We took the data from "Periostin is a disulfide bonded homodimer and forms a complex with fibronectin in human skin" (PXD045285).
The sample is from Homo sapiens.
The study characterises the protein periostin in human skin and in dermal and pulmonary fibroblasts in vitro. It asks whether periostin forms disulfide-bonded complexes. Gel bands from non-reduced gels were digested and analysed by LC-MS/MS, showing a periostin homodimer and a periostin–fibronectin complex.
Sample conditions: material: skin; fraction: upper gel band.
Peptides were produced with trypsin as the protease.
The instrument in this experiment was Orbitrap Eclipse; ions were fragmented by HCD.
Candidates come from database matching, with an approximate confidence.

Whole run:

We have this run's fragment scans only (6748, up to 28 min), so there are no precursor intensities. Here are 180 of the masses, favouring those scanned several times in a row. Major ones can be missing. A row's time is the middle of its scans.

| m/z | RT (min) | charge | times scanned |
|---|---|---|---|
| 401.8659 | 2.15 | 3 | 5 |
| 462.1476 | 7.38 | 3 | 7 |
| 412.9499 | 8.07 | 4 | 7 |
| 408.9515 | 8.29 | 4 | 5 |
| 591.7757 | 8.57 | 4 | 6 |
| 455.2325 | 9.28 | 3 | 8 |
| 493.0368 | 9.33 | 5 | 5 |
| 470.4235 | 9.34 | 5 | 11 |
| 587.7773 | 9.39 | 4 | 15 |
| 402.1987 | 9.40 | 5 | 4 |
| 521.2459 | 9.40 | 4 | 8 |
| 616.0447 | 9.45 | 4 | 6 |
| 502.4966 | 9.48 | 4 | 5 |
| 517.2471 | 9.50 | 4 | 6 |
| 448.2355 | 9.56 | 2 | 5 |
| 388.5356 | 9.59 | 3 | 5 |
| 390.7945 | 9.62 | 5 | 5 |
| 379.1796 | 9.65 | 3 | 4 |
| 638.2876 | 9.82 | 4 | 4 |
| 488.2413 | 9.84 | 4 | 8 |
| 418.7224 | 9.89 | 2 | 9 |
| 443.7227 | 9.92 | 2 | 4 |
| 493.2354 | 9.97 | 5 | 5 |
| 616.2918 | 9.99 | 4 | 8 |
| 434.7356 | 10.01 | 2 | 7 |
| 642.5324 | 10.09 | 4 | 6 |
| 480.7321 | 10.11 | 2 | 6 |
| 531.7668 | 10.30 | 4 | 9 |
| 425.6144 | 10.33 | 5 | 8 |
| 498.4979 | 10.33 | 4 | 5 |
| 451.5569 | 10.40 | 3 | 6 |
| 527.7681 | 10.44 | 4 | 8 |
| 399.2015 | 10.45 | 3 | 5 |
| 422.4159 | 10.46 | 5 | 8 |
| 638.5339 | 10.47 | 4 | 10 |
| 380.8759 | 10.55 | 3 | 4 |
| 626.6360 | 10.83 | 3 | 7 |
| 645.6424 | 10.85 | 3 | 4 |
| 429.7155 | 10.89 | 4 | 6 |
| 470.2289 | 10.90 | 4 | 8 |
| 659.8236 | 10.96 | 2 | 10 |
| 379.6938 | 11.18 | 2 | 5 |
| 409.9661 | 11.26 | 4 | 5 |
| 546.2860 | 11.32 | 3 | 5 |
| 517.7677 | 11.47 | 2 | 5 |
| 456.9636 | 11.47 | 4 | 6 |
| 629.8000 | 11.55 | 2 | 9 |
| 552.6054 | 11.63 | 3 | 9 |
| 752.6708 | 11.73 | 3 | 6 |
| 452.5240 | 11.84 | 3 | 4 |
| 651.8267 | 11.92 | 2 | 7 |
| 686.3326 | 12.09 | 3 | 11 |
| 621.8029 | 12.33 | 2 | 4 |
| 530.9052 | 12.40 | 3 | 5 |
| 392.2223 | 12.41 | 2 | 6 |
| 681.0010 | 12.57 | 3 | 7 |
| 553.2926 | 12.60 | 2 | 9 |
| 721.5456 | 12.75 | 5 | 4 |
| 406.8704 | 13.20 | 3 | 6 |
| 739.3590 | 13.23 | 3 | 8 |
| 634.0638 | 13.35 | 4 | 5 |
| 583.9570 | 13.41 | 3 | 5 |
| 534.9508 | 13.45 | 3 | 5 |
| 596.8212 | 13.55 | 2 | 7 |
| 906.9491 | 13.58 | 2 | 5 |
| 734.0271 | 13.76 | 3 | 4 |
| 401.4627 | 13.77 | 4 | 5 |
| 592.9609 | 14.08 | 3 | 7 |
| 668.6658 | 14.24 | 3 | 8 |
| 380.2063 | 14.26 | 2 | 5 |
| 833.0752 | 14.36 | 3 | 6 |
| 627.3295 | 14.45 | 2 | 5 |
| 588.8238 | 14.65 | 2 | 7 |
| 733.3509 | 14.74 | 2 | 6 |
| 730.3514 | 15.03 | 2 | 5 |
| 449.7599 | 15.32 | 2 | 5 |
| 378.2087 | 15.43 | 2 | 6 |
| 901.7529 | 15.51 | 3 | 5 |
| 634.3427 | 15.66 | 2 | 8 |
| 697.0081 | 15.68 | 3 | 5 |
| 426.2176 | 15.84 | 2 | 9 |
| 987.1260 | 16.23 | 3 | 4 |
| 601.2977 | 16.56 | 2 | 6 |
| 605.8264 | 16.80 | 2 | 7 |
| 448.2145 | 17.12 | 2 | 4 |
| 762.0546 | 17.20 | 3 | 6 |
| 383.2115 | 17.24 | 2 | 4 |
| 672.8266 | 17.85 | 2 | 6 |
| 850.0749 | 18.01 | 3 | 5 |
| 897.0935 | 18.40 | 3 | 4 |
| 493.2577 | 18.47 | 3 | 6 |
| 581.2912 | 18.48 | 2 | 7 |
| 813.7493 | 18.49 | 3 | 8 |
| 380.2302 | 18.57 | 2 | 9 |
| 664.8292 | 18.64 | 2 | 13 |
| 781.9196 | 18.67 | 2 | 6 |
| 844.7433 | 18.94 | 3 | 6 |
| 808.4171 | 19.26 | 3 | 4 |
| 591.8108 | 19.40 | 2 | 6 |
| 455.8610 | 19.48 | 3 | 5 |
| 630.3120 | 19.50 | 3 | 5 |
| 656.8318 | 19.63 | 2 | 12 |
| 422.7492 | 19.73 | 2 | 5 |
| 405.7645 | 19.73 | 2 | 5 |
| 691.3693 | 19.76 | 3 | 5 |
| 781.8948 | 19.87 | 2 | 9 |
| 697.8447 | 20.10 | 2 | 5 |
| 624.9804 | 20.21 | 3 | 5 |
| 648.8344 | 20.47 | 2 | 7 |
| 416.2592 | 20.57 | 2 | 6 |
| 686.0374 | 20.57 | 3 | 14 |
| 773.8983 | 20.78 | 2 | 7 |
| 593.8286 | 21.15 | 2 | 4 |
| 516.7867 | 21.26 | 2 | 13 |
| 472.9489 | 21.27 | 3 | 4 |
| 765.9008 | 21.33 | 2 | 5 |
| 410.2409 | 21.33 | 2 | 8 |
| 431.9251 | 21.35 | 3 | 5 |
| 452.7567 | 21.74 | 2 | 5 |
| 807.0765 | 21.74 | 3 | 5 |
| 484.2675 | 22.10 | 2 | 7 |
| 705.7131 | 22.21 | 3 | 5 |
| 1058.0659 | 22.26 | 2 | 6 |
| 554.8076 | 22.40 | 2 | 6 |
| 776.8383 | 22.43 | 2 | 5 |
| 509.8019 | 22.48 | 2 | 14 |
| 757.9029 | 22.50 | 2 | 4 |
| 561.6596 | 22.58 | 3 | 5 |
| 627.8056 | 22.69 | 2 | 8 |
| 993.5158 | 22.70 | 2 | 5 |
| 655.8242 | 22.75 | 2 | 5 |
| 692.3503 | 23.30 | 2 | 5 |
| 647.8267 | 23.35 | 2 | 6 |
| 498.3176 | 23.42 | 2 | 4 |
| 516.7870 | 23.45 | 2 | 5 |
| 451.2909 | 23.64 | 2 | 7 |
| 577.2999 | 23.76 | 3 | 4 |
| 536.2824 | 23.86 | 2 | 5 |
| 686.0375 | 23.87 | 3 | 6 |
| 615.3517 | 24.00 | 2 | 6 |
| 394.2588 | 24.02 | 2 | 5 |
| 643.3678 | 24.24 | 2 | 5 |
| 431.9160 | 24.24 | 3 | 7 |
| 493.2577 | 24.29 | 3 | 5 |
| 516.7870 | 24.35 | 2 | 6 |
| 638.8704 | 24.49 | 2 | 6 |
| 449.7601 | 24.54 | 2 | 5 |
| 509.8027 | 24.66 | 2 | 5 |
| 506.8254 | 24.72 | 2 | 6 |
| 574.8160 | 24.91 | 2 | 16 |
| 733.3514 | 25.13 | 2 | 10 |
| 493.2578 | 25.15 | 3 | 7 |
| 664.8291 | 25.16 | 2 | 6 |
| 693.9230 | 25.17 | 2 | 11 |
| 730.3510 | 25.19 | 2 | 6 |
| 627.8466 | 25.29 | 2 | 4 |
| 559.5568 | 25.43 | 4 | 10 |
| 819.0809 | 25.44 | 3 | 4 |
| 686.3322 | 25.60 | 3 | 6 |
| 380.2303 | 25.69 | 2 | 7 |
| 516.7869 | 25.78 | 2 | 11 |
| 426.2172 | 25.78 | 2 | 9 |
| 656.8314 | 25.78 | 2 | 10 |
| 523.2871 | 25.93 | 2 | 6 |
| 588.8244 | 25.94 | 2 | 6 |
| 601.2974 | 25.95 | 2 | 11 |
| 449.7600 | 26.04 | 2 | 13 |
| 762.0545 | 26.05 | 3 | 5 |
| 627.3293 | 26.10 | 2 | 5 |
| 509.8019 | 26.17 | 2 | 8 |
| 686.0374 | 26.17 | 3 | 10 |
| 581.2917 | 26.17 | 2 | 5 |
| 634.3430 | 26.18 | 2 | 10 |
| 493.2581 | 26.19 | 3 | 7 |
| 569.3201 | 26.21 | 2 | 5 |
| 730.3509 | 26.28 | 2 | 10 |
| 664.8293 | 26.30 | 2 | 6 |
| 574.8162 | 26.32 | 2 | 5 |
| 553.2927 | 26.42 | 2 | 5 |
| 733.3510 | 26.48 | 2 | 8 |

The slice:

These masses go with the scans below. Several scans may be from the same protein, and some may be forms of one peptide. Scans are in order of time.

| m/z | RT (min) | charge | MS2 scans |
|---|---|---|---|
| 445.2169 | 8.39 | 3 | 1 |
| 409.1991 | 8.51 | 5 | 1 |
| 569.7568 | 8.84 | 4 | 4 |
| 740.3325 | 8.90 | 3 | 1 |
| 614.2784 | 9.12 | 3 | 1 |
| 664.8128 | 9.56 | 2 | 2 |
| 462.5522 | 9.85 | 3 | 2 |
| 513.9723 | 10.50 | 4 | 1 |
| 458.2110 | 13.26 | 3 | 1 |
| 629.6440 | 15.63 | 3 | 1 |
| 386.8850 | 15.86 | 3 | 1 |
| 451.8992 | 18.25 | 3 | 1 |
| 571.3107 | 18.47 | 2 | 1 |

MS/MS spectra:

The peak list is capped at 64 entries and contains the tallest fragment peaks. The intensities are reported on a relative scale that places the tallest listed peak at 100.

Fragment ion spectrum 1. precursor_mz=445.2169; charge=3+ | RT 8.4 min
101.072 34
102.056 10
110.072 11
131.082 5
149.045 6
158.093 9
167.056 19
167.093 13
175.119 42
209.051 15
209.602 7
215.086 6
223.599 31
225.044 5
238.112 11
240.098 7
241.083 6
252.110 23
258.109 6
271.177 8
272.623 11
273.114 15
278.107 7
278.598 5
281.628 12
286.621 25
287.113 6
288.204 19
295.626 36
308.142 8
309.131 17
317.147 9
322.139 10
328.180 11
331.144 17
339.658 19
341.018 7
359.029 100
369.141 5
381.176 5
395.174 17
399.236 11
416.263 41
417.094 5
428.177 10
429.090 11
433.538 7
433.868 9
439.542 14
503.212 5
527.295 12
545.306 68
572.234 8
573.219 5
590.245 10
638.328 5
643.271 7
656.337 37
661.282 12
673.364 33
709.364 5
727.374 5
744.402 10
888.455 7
Explained peaks: 175.119 (y1 +R), 288.204 (y2 +L), 416.263 (y3 +Q), 545.306 (y4 +E), 673.364 (y5 +Q), 744.402 (y6 +A), 888.455 (y8 +GS), 309.131 (b2 +(+57.02)-NH), 223.599 (b3 2+ +H), 503.212 (b4 +G), 252.110 (b4 2+), 590.245 (b5 +S), 295.626 (b5 2+), 661.282 (b6 +A), 331.144 (b6 2+), 395.174 (b7 2+ +Q), 158.093 (y1-NH3), 271.177 (y2-NH3), 399.236 (y3-NH3), 527.295 (y4-H2O), 656.337 (y5-NH3), 328.180 (y5-H2O 2+), 727.374 (y6-NH3), 428.177 (b3-H2O), 215.086 (b3-NH3 2+), 572.234 (b5-H2O), 573.219 (b5-NH3), 286.621 (b5-H2O 2+), 287.113 (b5-NH3 2+), 643.271 (b6-H2O), 322.139 (b6-H2O 2+), 439.542 (parent-NH3 3+), 240.098 (int(QE-H2O)), 258.109 (int(QE)), 101.072 (imm(Q)), 102.056 (imm(E)), 110.072 (imm(H))
Peptide: (+57.02)-NHHGSAQEQLR
Probability correct: 75%
Lower-ranked matches: -
Protein: Filaggrin (FLG, P20930), if the peptide is right

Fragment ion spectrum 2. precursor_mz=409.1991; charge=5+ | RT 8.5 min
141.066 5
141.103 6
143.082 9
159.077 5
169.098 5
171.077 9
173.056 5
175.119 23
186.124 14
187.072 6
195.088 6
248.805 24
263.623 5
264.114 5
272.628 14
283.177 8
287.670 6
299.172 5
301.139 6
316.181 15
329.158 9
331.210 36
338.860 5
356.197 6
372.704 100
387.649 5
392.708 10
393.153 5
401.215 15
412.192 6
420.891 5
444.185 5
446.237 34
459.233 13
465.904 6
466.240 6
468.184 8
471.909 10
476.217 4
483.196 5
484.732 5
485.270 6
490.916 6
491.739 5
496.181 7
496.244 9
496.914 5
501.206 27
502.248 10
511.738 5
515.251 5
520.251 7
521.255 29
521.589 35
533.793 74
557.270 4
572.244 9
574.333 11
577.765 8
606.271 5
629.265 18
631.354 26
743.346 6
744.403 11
Explained peaks: nothing assigned
Peptide: unidentified

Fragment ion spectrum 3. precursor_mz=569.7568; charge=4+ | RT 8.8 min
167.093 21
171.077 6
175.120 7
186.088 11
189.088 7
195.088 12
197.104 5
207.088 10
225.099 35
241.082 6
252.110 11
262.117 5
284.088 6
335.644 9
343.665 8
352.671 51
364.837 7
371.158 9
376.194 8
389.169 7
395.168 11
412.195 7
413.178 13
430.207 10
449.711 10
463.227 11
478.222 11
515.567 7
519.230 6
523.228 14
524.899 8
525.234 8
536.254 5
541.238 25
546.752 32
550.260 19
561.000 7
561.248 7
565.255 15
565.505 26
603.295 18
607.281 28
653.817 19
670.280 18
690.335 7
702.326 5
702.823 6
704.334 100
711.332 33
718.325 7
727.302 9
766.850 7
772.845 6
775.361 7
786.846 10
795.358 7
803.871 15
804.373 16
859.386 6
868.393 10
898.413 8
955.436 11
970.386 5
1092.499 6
Explained peaks: 175.120 (y1 +R), 376.194 (y4 +SGG), 463.227 (y5 +S), 550.260 (y6 +S), 607.281 (y7 +G), 704.334 (y8 +P), 352.671 (y8 2+), 898.413 (y9 +H(+57.02)), 449.711 (y9 2+), 955.436 (y10 +G), 478.222 (y10 2+), 1092.499 (y11 +H), 546.752 (y11 2+), 364.837 (y11 3+), 603.295 (y12 2+ +I), 653.817 (y13 2+ +T), 711.332 (y14 2+ +D), 775.361 (y15 2+ +Q), 803.871 (y16 2+ +G), 536.254 (y16 3+), 868.393 (y17 2+ +E), 225.099 (b2 +HS), 413.178 (b4 +TS), 541.238 (b5 +Q), 670.280 (b6 +E), 335.644 (b6 2+), 727.302 (b7 +G), 970.386 (b9 +QD), 786.846 (b14 2+), 524.899 (b14 3+), 343.665 (y8-H2O 2+), 702.326 (y14-H2O 2+), 702.823 (y14-NH3 2+), 766.850 (y15-NH3 2+), 795.358 (y16-NH3 2+), 859.386 (y17-H2O 2+), 207.088 (b2-H2O), 395.168 (b4-H2O), 523.228 (b5-H2O), 262.117 (b5-H2O 2+), 197.104 (a2), 565.255 (parent-H2O 4+), 565.505 (parent-NH3 4+), 167.093 (int(HG-CO)), 171.077 (int(ST-H2O)), 186.088 (int(GQ)), 189.088 (int(ST)), 195.088 (int(HG)), 252.110 (int(GH(+57.02))), 389.169 (int(HGH(+57.02))), 525.234 (b14 3+ M+1), 804.373 (y16 2+ M+1)
Peptide: HSTSQEGQDTIHGH(+57.02)PGSSSGGR
Probability correct: 85%
Lower-ranked matches: -
Protein: Filaggrin (FLG, P20930)

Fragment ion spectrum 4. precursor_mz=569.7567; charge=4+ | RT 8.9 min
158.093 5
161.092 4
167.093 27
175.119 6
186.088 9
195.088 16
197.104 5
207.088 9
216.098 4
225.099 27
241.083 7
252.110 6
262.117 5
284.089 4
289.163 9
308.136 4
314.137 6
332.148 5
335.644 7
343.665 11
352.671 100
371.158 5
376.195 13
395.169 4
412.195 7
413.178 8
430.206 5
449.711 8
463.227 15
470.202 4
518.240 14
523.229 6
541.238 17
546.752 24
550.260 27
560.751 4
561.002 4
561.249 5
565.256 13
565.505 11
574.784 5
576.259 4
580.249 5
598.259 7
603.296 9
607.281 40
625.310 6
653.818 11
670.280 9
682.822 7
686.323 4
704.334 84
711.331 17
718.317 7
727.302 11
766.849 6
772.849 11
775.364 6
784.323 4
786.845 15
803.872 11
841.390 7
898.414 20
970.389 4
The same precursor as scan 3 and at about the same time. A modification may sit on another residue here, which would move the fragments between the two sites. Shared peaks include scan 3's y8, y8 2+, y11 2+, y12 2+, y13 2+, y14 2+, y15 2+ and y16 2+.
Explained peaks: 175.119 (y1 +R), 289.163 (y3 +GG), 376.195 (y4 +S), 463.227 (y5 +S), 550.260 (y6 +S), 607.281 (y7 +G), 704.334 (y8 +P), 352.671 (y8 2+), 841.390 (y9 +H), 898.414 (y10 +G), 449.711 (y10 2+), 546.752 (y11 2+ +H(+57.02)), 603.296 (y12 2+ +I), 653.818 (y13 2+ +T), 711.331 (y14 2+ +D), 775.364 (y15 2+ +Q), 803.872 (y16 2+ +G), 225.099 (b2 +HS), 413.178 (b4 +TS), 541.238 (b5 +Q), 670.280 (b6 +E), 335.644 (b6 2+), 727.302 (b7 +G), 970.389 (b9 +QD), 718.317 (b13 2+), 786.845 (b14 2+ +H), 576.259 (b16 3+ +PG), 158.093 (y1-NH3), 686.323 (y8-H2O), 343.665 (y8-H2O 2+), 412.195 (y9-H2O 2+), 766.849 (y15-NH3 2+), 207.088 (b2-H2O), 308.136 (b3-H2O), 395.169 (b4-H2O), 523.229 (b5-H2O), 262.117 (b5-H2O 2+), 197.104 (a2), 565.256 (parent-H2O 4+), 565.505 (parent-NH3 4+), 167.093 (int(GH-CO)), 186.088 (int(GQ)), 195.088 (int(GH)), 216.098 (int(SQ)), 252.110 (int(H(+57.02)G))
Peptide: HSTSQEGQDTIH(+57.02)GHPGSSSGGR
Probability correct: 70%
Lower-ranked matches: -
Protein: Filaggrin (FLG, P20930), if the peptide is right

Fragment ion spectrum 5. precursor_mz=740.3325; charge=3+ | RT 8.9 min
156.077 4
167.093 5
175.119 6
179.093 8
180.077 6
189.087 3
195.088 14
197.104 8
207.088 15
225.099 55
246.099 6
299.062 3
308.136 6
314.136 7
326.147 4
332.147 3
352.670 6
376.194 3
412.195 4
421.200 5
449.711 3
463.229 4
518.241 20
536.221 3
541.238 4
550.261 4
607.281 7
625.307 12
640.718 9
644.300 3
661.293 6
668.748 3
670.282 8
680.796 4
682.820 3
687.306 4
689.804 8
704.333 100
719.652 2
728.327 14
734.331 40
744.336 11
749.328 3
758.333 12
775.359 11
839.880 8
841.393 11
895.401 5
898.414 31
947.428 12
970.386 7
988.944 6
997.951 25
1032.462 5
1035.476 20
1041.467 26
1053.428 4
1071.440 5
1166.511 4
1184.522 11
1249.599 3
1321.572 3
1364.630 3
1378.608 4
Relative to scan 3, this peptide measures about 57.02 Da lighter. The peaks in common include scan 3's b9, y1, y4, y5, y6, y7, y8 and y8 2+. Shifted by that mass, divided by the ion's charge: that scan's b14 2+ to 758.333, y9 to 841.393, y9 2+ to 421.200, y10 to 898.414, y10 2+ to 449.711.
Explained peaks: 175.119 (y1 +R), 376.194 (y4 +SGG), 463.229 (y5 +S), 550.261 (y6 +S), 607.281 (y7 +G), 704.333 (y8 +P), 352.670 (y8 2+), 841.393 (y9 +H), 421.200 (y9 2+), 898.414 (y10 +G), 449.711 (y10 2+), 1035.476 (y11 +H), 518.241 (y11 2+), 1249.599 (y13 +TI), 625.307 (y13 2+), 1364.630 (y14 +D), 682.820 (y14 2+), 775.359 (y16 2+ +GQ), 839.880 (y17 2+ +E), 947.428 (y19 2+ +SQ), 997.951 (y20 2+ +T), 1041.467 (y21 2+ +S), 225.099 (b2 +HS), 326.147 (b3 +T), 541.238 (b5 +SQ), 670.282 (b6 +E), 970.386 (b9 +GQD), 1071.440 (b10 +T), 536.221 (b10 2+), 1184.522 (b11 +I), 1321.572 (b12 +H), 661.293 (b12 2+), 1378.608 (b13 +G), 689.804 (b13 2+), 758.333 (b14 2+ +H), 687.306 (y8-NH3), 412.195 (y9-H2O 2+), 895.401 (y18-NH3 2+), 988.944 (y20-H2O 2+), 1032.462 (y21-H2O 2+), 207.088 (b2-H2O), 308.136 (b3-H2O), 1053.428 (b10-H2O), 1166.511 (b11-H2O), 680.796 (b13-H2O 2+), 749.328 (b14-H2O 2+), 197.104 (a2), 734.331 (parent-H2O 3+), 167.093 (int(HG-CO)), 189.087 (int(ST)), 195.088 (int(HG)), 332.147 (int(HGH))
Peptide: HSTSQEGQDTIHGHPGSSSGGR
Probability correct: 99%
Lower-ranked matches: -
Protein: Filaggrin (FLG, P20930)

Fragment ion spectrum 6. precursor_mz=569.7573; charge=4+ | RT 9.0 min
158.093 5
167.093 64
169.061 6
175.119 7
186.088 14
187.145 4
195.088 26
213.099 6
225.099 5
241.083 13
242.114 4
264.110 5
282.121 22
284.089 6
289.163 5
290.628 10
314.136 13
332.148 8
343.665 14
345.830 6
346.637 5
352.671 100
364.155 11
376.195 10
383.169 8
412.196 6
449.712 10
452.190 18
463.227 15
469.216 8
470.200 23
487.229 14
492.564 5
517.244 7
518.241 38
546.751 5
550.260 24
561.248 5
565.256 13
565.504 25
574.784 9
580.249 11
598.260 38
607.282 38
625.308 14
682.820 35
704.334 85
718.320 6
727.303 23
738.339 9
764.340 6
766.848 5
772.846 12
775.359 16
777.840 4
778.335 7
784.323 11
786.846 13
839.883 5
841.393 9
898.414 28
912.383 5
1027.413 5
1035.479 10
The same precursor as scan 3 and at about the same time. A modification may sit on another residue here, which would move the fragments between the two sites. Recurring here: that scan's b14 2+, y1, y4, y5, y6, y7, y8 and y8 2+.
Explained peaks: 175.119 (y1 +R), 289.163 (y3 +GG), 376.195 (y4 +S), 463.227 (y5 +S), 550.260 (y6 +S), 607.282 (y7 +G), 704.334 (y8 +P), 352.671 (y8 2+), 841.393 (y9 +H), 898.414 (y10 +G), 449.712 (y10 2+), 1035.479 (y11 +H), 518.241 (y11 2+), 345.830 (y11 3+), 574.784 (y12 2+ +I), 625.308 (y13 2+ +T), 682.820 (y14 2+ +D), 775.359 (y16 2+ +GQ), 517.244 (y16 3+), 839.883 (y17 2+ +E), 282.121 (b2 +H(+57.02)S), 383.169 (b3 +T), 470.200 (b4 +S), 598.260 (b5 +Q), 727.303 (b6 +E), 364.155 (b6 2+), 784.323 (b7 +G), 912.383 (b8 +Q), 1027.413 (b9 +D), 718.320 (b13 2+), 786.846 (b14 2+ +H), 158.093 (y1-NH3), 343.665 (y8-H2O 2+), 412.196 (y9-H2O 2+), 738.339 (y15-NH3 2+), 766.848 (y16-NH3 2+), 264.110 (b2-H2O), 452.190 (b4-H2O), 580.249 (b5-H2O), 290.628 (b5-H2O 2+), 777.840 (b14-H2O 2+), 778.335 (b14-NH3 2+), 167.093 (a1), 565.256 (parent-H2O 4+), 565.504 (parent-NH3 4+), 186.088 (int(GQ)), 195.088 (int(HG)), 242.114 (int(PGS)), 332.148 (int(HGH))
Peptide: H(+57.02)STSQEGQDTIHGHPGSSSGGR
Probability correct: 60%
Lower-ranked matches: (+57.02)-HSTSQEGQDTIHGHPGSSSGGR (prob. 30%)
Protein: Filaggrin (FLG, P20930)

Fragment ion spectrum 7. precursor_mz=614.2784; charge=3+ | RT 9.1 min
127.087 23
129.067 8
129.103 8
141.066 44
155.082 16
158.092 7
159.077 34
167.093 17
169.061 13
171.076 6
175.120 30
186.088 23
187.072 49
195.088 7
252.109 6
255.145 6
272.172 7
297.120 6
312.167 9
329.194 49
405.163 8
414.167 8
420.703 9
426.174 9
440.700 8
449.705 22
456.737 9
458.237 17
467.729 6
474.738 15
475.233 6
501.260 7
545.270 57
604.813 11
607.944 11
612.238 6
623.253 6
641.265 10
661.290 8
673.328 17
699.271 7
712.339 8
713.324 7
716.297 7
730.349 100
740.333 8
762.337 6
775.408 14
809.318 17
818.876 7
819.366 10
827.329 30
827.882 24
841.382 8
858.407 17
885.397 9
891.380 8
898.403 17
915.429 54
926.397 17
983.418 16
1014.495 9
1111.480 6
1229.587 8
Explained peaks: 175.120 (y1 +R), 272.172 (y2 +P), 329.194 (y3 +G), 458.237 (y4 +E), 545.270 (y5 +S), 673.328 (y6 +Q), 730.349 (y7 +G), 858.407 (y8 +Q), 915.429 (y9 +G), 1014.495 (y10 +V), 1229.587 (y12 +SQ), 712.339 (y13 2+ +H(+57.02)), 827.882 (y16 2+ +SSG), 885.397 (y17 2+ +D), 187.072 (b2 +AD), 612.238 (b6), 699.271 (b7 +S), 827.329 (b8 +Q), 414.167 (b8 2+), 926.397 (b9 +V), 983.418 (b10 +G), 1111.480 (b11 +Q), 158.092 (y1-NH3), 255.145 (y2-NH3), 312.167 (y3-NH3), 713.324 (y7-NH3), 841.382 (y8-NH3), 420.703 (y8-H2O 2+), 898.403 (y9-NH3), 449.705 (y9-NH3 2+), 818.876 (y16-H2O 2+), 819.366 (y16-NH3 2+), 169.061 (b2-H2O), 809.318 (b8-H2O), 405.163 (b8-H2O 2+), 159.077 (a2), 127.087 (int(GP-CO)), 155.082 (int(GP)), 186.088 (int(GQ)), 252.109 (int(GH(+57.02))), 426.174 (int(SSGH(+57.02)))
Peptide: ADSSGH(+57.02)SQVGQGQSEGPR
Probability correct: 70%
Lower-ranked matches: -
Protein: Filaggrin (FLG, P20930), if the peptide is right

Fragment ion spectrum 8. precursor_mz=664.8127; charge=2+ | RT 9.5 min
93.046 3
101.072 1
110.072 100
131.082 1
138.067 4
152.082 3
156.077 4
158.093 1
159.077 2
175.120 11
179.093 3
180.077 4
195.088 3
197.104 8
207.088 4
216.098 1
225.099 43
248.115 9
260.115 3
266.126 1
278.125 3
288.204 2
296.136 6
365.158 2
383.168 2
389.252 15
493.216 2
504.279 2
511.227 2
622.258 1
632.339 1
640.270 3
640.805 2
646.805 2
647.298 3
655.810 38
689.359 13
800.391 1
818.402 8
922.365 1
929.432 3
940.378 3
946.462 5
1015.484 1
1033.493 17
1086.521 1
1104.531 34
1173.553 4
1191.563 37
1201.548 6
Explained peaks: 175.120 (y1 +R), 288.204 (y2 +I), 389.252 (y3 +T), 504.279 (y4 +D), 632.339 (y5 +Q), 689.359 (y6 +G), 818.402 (y7 +E), 946.462 (y8 +Q), 1033.493 (y9 +S), 1104.531 (y10 +A), 1191.563 (y11 +S), 225.099 (b2 +HS), 296.136 (b3 +A), 383.168 (b4 +S), 511.227 (b5 +Q), 640.270 (b6 +E), 940.378 (b9 +GQD), 158.093 (y1-NH3), 800.391 (y7-H2O), 929.432 (y8-NH3), 1015.484 (y9-H2O), 1086.521 (y10-H2O), 1173.553 (y11-H2O), 207.088 (b2-H2O), 278.125 (b3-H2O), 365.158 (b4-H2O), 493.216 (b5-H2O), 622.258 (b6-H2O), 922.365 (b9-H2O), 197.104 (a2), 655.810 (parent-H2O 2+), 131.082 (int(SA-CO)), 159.077 (int(SA)), 216.098 (int(SQ)), 101.072 (imm(Q)), 110.072 (imm(H))
Peptide: HSASQEGQDTIR
Probability correct: 99%
Lower-ranked matches: -
Protein: Filaggrin (FLG, P20930)

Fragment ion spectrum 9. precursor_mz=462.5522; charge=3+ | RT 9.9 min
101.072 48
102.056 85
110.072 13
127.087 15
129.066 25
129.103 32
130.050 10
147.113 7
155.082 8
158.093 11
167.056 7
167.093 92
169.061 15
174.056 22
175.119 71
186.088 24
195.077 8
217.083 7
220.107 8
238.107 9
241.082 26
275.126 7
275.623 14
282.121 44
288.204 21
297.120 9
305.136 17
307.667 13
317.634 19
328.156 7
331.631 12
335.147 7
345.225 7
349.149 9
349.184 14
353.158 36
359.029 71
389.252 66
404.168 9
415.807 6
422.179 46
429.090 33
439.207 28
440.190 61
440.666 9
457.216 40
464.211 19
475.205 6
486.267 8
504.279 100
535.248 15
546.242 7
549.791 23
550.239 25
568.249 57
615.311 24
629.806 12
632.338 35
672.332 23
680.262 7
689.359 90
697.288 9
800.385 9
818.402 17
Explained peaks: 175.119 (y1 +R), 288.204 (y2 +I), 389.252 (y3 +T), 504.279 (y4 +D), 632.338 (y5 +Q), 689.359 (y6 +G), 818.402 (y7 +E), 282.121 (b2 +H(+57.02)S), 353.158 (b3 +A), 440.190 (b4 +S), 568.249 (b5 +Q), 697.288 (b6 +E), 349.149 (b6 2+), 158.093 (y1-NH3), 486.267 (y4-H2O), 615.311 (y5-NH3), 307.667 (y5-H2O 2+), 672.332 (y6-NH3), 800.385 (y7-H2O), 335.147 (b3-H2O), 422.179 (b4-H2O), 550.239 (b5-H2O), 275.623 (b5-H2O 2+), 680.262 (b6-NH3), 167.093 (a1), 186.088 (int(GQ)), 217.083 (int(DT)), 101.072 (imm(Q)), 102.056 (imm(E)), 110.072 (imm(H))
Peptide: H(+57.02)SASQEGQDTIR
Probability correct: 45%
Lower-ranked matches: (+57.02)-HSASQEGQDTIR (prob. 25%)
Protein: Filaggrin (FLG, P20930), if the peptide is right

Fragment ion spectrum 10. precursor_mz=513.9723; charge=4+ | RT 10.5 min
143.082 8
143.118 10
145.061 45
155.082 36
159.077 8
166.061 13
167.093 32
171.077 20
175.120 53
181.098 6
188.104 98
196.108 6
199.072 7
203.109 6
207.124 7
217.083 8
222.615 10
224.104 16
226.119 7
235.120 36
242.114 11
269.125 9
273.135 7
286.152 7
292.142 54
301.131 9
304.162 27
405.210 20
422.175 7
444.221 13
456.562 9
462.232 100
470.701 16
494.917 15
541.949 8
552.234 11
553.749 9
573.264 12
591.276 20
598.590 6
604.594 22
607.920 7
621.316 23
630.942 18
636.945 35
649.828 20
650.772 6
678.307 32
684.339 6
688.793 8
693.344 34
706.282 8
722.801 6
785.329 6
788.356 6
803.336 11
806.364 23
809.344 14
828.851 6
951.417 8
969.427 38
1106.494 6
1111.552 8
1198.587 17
Explained peaks: 175.120 (y1 +R), 304.162 (y2 +E), 405.210 (y3 +T), 203.109 (y3 2+), 462.232 (y4 +G), 591.276 (y5 +E), 678.307 (y6 +S), 806.364 (y7 +Q), 969.427 (y8 +Y), 1106.494 (y9 +H), 553.749 (y9 2+), 809.344 (y14 2+), 604.594 (y15 3+ +H(+57.02)), 636.945 (y16 3+ +P), 145.061 (b2 +GS), 242.114 (b3 +P), 286.152 (y2-H2O), 444.221 (y4-H2O), 222.615 (y4-H2O 2+), 573.264 (y5-H2O), 788.356 (y7-H2O), 951.417 (y8-H2O), 224.104 (b3-H2O), 722.801 (b13-H2O 2+), 159.077 (int(GT)), 199.072 (int(SE-H2O)), 217.083 (int(SE)), 273.135 (int(YH-CO)), 292.142 (int(PH(+57.02))), 301.131 (int(YH))
Peptide: GSPH(+57.02)SSSSYHYQSEGTER
Probability correct: 55%
Lower-ranked matches: (+57.02)-GSPHSSSSYHYQSEGTER (prob. 20%)
Protein: Filaggrin (FLG, P20930), if the peptide is right

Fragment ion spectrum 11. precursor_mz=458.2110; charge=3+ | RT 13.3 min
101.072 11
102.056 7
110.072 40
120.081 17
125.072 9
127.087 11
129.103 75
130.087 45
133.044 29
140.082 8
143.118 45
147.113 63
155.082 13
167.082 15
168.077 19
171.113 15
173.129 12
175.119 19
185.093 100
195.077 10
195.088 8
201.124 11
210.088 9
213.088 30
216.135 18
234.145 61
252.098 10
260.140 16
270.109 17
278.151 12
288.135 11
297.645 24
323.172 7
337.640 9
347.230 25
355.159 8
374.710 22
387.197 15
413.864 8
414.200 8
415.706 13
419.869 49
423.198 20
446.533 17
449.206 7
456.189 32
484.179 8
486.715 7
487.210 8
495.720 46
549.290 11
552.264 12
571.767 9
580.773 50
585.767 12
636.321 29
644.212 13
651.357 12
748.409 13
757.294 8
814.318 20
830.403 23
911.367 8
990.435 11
Explained peaks: 147.113 (y1 +K), 234.145 (y2 +S), 347.230 (y3 +I), 549.290 (y5 +SD), 636.321 (y6 +S), 387.197 (y7 2+ +H), 830.403 (y8 +G), 415.706 (y8 2+), 990.435 (y9 +C(+57.02)), 495.720 (y9 2+), 552.264 (y10 2+ +L), 580.773 (y11 2+ +G), 419.869 (y12 3+ +P), 213.088 (b2 +DP), 270.109 (b3 +G), 911.367 (b9), 456.189 (b9 2+), 129.103 (y1-H2O), 130.087 (y1-NH3), 216.135 (y2-H2O), 486.715 (y9-H2O 2+), 487.210 (y9-NH3 2+), 571.767 (y11-H2O 2+), 195.077 (b2-H2O), 252.098 (b3-H2O), 185.093 (a2), 127.087 (int(PG-CO)), 143.118 (int(GL-CO)), 155.082 (int(PG)), 171.113 (int(GL)), 173.129 (int(IS-CO)), 195.088 (int(GH)), 201.124 (int(IS)), 110.072 (imm(H)), 133.044 (imm(C(cam)))
Peptide: DPGLC(+57.02)GHSSDISK
Probability correct: 99%
Lower-ranked matches: -
Protein: Filaggrin (FLG, P20930)

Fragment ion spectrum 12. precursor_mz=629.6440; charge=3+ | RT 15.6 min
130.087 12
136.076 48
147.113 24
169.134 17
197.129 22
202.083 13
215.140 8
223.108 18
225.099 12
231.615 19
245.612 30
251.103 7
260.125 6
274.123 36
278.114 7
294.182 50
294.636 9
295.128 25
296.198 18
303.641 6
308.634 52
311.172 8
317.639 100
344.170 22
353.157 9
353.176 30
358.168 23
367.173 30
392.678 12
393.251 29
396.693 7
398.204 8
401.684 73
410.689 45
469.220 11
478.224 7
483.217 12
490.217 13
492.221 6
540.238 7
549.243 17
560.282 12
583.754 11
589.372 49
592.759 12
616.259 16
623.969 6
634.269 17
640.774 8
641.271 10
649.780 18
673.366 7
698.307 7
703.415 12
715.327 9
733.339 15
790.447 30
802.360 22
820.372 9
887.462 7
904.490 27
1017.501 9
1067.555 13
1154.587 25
Explained peaks: 147.113 (y1 +K), 294.182 (y2 +F), 393.251 (y3 +V), 197.129 (y3 2+), 589.372 (y5 +PV), 703.415 (y6 +N), 790.447 (y7 +S), 904.490 (y8 +N), 1067.555 (y9 +Y), 1154.587 (y10 +S), 225.099 (b2 +HS), 353.157 (b3 +Q), 490.217 (b4 +H), 245.612 (b4 2+), 274.123 (b5 2+ +G), 634.269 (b6 +S), 317.639 (b6 2+), 733.339 (b7 +V), 367.173 (b7 2+), 820.372 (b8 +S), 410.689 (b8 2+), 492.221 (b9 2+ +Y), 549.243 (b10 2+ +N), 592.759 (b11 2+ +S), 649.780 (b12 2+ +N), 698.307 (b13 2+ +P), 130.087 (y1-NH3), 887.462 (y8-NH3), 616.259 (b6-H2O), 308.634 (b6-H2O 2+), 715.327 (b7-H2O), 358.168 (b7-H2O 2+), 802.360 (b8-H2O), 401.684 (b8-H2O 2+), 483.217 (b9-H2O 2+), 540.238 (b10-H2O 2+), 583.754 (b11-H2O 2+), 640.774 (b12-H2O 2+), 641.271 (b12-NH3 2+), 623.969 (parent-NH3 3+), 202.083 (int(NS)), 223.108 (int(SY-CO)), 251.103 (int(SY)), 278.114 (int(YN)), 296.198 (int(PVV)), 311.172 (int(NPV)), 398.204 (int(SNPV)), 136.076 (imm(Y))
Peptide: HSQHGSVSYNSNPVVFK
Probability correct: 99%
Lower-ranked matches: -
Protein: Filaggrin (FLG, P20930)

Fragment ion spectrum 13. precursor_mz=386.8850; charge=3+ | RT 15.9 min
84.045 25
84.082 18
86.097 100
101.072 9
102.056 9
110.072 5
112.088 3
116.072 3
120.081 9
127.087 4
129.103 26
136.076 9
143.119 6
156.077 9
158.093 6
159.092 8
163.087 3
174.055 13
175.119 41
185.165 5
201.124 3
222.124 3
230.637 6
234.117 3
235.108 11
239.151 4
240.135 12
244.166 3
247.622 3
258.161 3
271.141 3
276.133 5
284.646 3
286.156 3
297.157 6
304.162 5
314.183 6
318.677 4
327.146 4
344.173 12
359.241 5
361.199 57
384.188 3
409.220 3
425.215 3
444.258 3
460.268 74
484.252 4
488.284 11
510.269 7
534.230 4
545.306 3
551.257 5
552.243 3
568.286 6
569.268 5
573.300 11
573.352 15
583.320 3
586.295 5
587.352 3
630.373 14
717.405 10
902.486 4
Explained peaks: 175.119 (y1 +R), 361.199 (y2 +W), 460.268 (y3 +V), 230.637 (y3 2+), 573.352 (y4 +L), 630.373 (y5 +G), 717.405 (y6 +S), 902.486 (y8 +GQ), 314.183 (b3 +QKG), 586.295 (b6 +QSG), 158.093 (y1-NH3), 344.173 (y2-NH3), 222.124 (y3-NH3 2+), 239.151 (b2-H2O), 240.135 (b2-NH3), 297.157 (b3-NH3), 425.215 (b4-NH3), 568.286 (b6-H2O), 569.268 (b6-NH3), 284.646 (b6-H2O 2+), 484.252 (b9-NH3 2+), 101.072 (a1), 258.161 (int(VW-CO)), 286.156 (int(VW)), 84.045 (imm(Q-NH3)), 84.082 (imm(K-NH3)), 86.097 (imm(L/I)), 112.088 (imm(R-NH3)), 159.092 (imm(W))
Peptide: QKGQSGLVWR
Probability correct: 99%
Lower-ranked matches: -
Protein: Filaggrin (FLG, P20930)

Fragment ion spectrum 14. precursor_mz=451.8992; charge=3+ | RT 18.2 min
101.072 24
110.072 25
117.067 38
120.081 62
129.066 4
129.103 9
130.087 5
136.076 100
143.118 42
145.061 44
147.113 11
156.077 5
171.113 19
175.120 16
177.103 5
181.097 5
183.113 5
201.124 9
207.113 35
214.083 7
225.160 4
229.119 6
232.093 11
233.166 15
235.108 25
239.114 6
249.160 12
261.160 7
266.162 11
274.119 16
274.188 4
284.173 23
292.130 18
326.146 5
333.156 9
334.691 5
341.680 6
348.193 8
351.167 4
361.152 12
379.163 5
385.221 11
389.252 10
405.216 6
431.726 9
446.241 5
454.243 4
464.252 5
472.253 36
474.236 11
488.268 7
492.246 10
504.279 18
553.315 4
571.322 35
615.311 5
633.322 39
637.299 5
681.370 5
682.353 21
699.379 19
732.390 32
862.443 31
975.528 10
Explained peaks: 147.113 (y1 +K), 284.173 (y2 +H), 385.221 (y3 +T), 472.253 (y4 +S), 571.322 (y5 +V), 699.379 (y6 +Q), 862.443 (y7 +Y), 431.726 (y7 2+), 975.528 (y8 +L), 488.268 (y8 2+), 145.061 (b2 +SG), 232.093 (b3 +S), 379.163 (b4 +F), 492.246 (b5 +L), 129.103 (y1-H2O), 130.087 (y1-NH3), 266.162 (y2-H2O), 454.243 (y4-H2O), 553.315 (y5-H2O), 681.370 (y6-H2O), 682.353 (y6-NH3), 341.680 (y6-NH3 2+), 214.083 (b3-H2O), 361.152 (b4-H2O), 474.236 (b5-H2O), 637.299 (b6-H2O), 117.067 (a2), 351.167 (a4), 464.252 (a5), 207.113 (int(SF-CO)), 233.166 (int(FL-CO)), 235.108 (int(SF)), 239.114 (int(TH)), 261.160 (int(FL)), 292.130 (int(YQ)), 326.146 (int(STH)), 348.193 (int(SFL)), 405.216 (int(LYQ)), 101.072 (imm(Q)), 110.072 (imm(H)), 120.081 (imm(F)), 136.076 (imm(Y))
Peptide: SGSFLYQVSTHK
Probability correct: 99%
Lower-ranked matches: -
Protein: Filaggrin (FLG, P20930)
Likely co-fragmented peptide: GLVEDTLR (2+), giving 171.113 (b2), 175.120 (y1), 389.252 (y3), 504.279 (y4), 633.322 (y5), 732.390 (y6)

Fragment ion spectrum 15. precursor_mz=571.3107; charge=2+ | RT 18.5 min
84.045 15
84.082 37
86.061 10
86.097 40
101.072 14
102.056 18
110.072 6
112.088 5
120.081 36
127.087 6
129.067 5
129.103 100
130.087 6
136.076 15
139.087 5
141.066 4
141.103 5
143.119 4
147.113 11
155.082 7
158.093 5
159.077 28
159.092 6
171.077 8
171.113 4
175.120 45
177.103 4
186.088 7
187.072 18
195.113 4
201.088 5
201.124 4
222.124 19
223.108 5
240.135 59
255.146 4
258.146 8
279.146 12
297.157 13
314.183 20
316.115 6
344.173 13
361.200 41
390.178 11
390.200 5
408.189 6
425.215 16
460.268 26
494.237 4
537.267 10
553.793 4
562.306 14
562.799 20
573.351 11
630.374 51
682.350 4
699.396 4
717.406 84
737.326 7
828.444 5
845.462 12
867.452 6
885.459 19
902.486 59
Against scan 13, the neutral mass is about 17.03 Da lighter. Shared peaks include that scan's y1, y2, y3, y4, y5, y6 and y8. Moved by the same mass: that scan's b3 to 297.157.
Explained peaks: 175.120 (y1 +R), 361.200 (y2 +W), 460.268 (y3 +V), 573.351 (y4 +L), 630.374 (y5 +G), 717.406 (y6 +S), 845.462 (y7 +Q), 902.486 (y8 +G), 240.135 (b2 +(-17.03)-QK), 297.157 (b3 +G), 425.215 (b4 +Q), 682.350 (b7 +SGL), 158.093 (y1-NH3), 344.173 (y2-NH3), 699.396 (y6-H2O), 828.444 (y7-NH3), 885.459 (y8-NH3), 222.124 (b2-H2O), 223.108 (b2-NH3), 279.146 (b3-H2O), 408.189 (b4-NH3), 494.237 (b5-H2O), 84.045 (a1), 562.306 (parent-H2O 2+), 562.799 (parent-NH3 2+), 143.119 (int(GL-CO)), 171.113 (int(GL)), 186.088 (int(GQ)), 258.146 (int(SGL)), 314.183 (int(KGQ)), 84.082 (imm(K-NH3)), 86.097 (imm(L/I)), 101.072 (imm(Q)), 112.088 (imm(R-NH3)), 159.092 (imm(W))
Peptide: (-17.03)-QKGQSGLVWR
Probability correct: 99%
Lower-ranked matches: -
Protein: Filaggrin (FLG, P20930)

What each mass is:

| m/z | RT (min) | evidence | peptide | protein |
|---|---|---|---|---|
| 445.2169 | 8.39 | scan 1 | (+57.02)-NHHGSAQEQLR (uncertain) | FLG, if the peptide is right |
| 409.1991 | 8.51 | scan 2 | unknown | - |
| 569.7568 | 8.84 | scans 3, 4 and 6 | HSTSQEGQDTIHGH(+57.02)PGSSSGGR | FLG |
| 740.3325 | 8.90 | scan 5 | HSTSQEGQDTIHGHPGSSSGGR | FLG |
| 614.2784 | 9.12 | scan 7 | ADSSGH(+57.02)SQVGQGQSEGPR (uncertain) | FLG, if the peptide is right |
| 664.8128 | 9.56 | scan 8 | HSASQEGQDTIR | FLG |
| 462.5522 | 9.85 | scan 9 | H(+57.02)SASQEGQDTIR (only a guess) | FLG, if the peptide is right |
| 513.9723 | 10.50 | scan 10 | GSPH(+57.02)SSSSYHYQSEGTER (uncertain) | FLG, if the peptide is right |
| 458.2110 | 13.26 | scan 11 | DPGLC(+57.02)GHSSDISK | FLG |
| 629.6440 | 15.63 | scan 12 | HSQHGSVSYNSNPVVFK | FLG |
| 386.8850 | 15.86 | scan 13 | QKGQSGLVWR | FLG |
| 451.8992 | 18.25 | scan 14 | SGSFLYQVSTHK | FLG |
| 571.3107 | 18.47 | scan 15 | (-17.03)-QKGQSGLVWR | FLG |

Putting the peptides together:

- Scans 3, 5, 6, 8, 11, 12, 13, 14 and 15: 6 peptides of Filaggrin (FLG, P20930). These scans cover residues 506-517, 790-801, 2452-2473, 3966-3975, 3993-4009 and 4035-4047 of its 4061 residues. Scans 1, 4, 7, 9 and 10 may belong here too.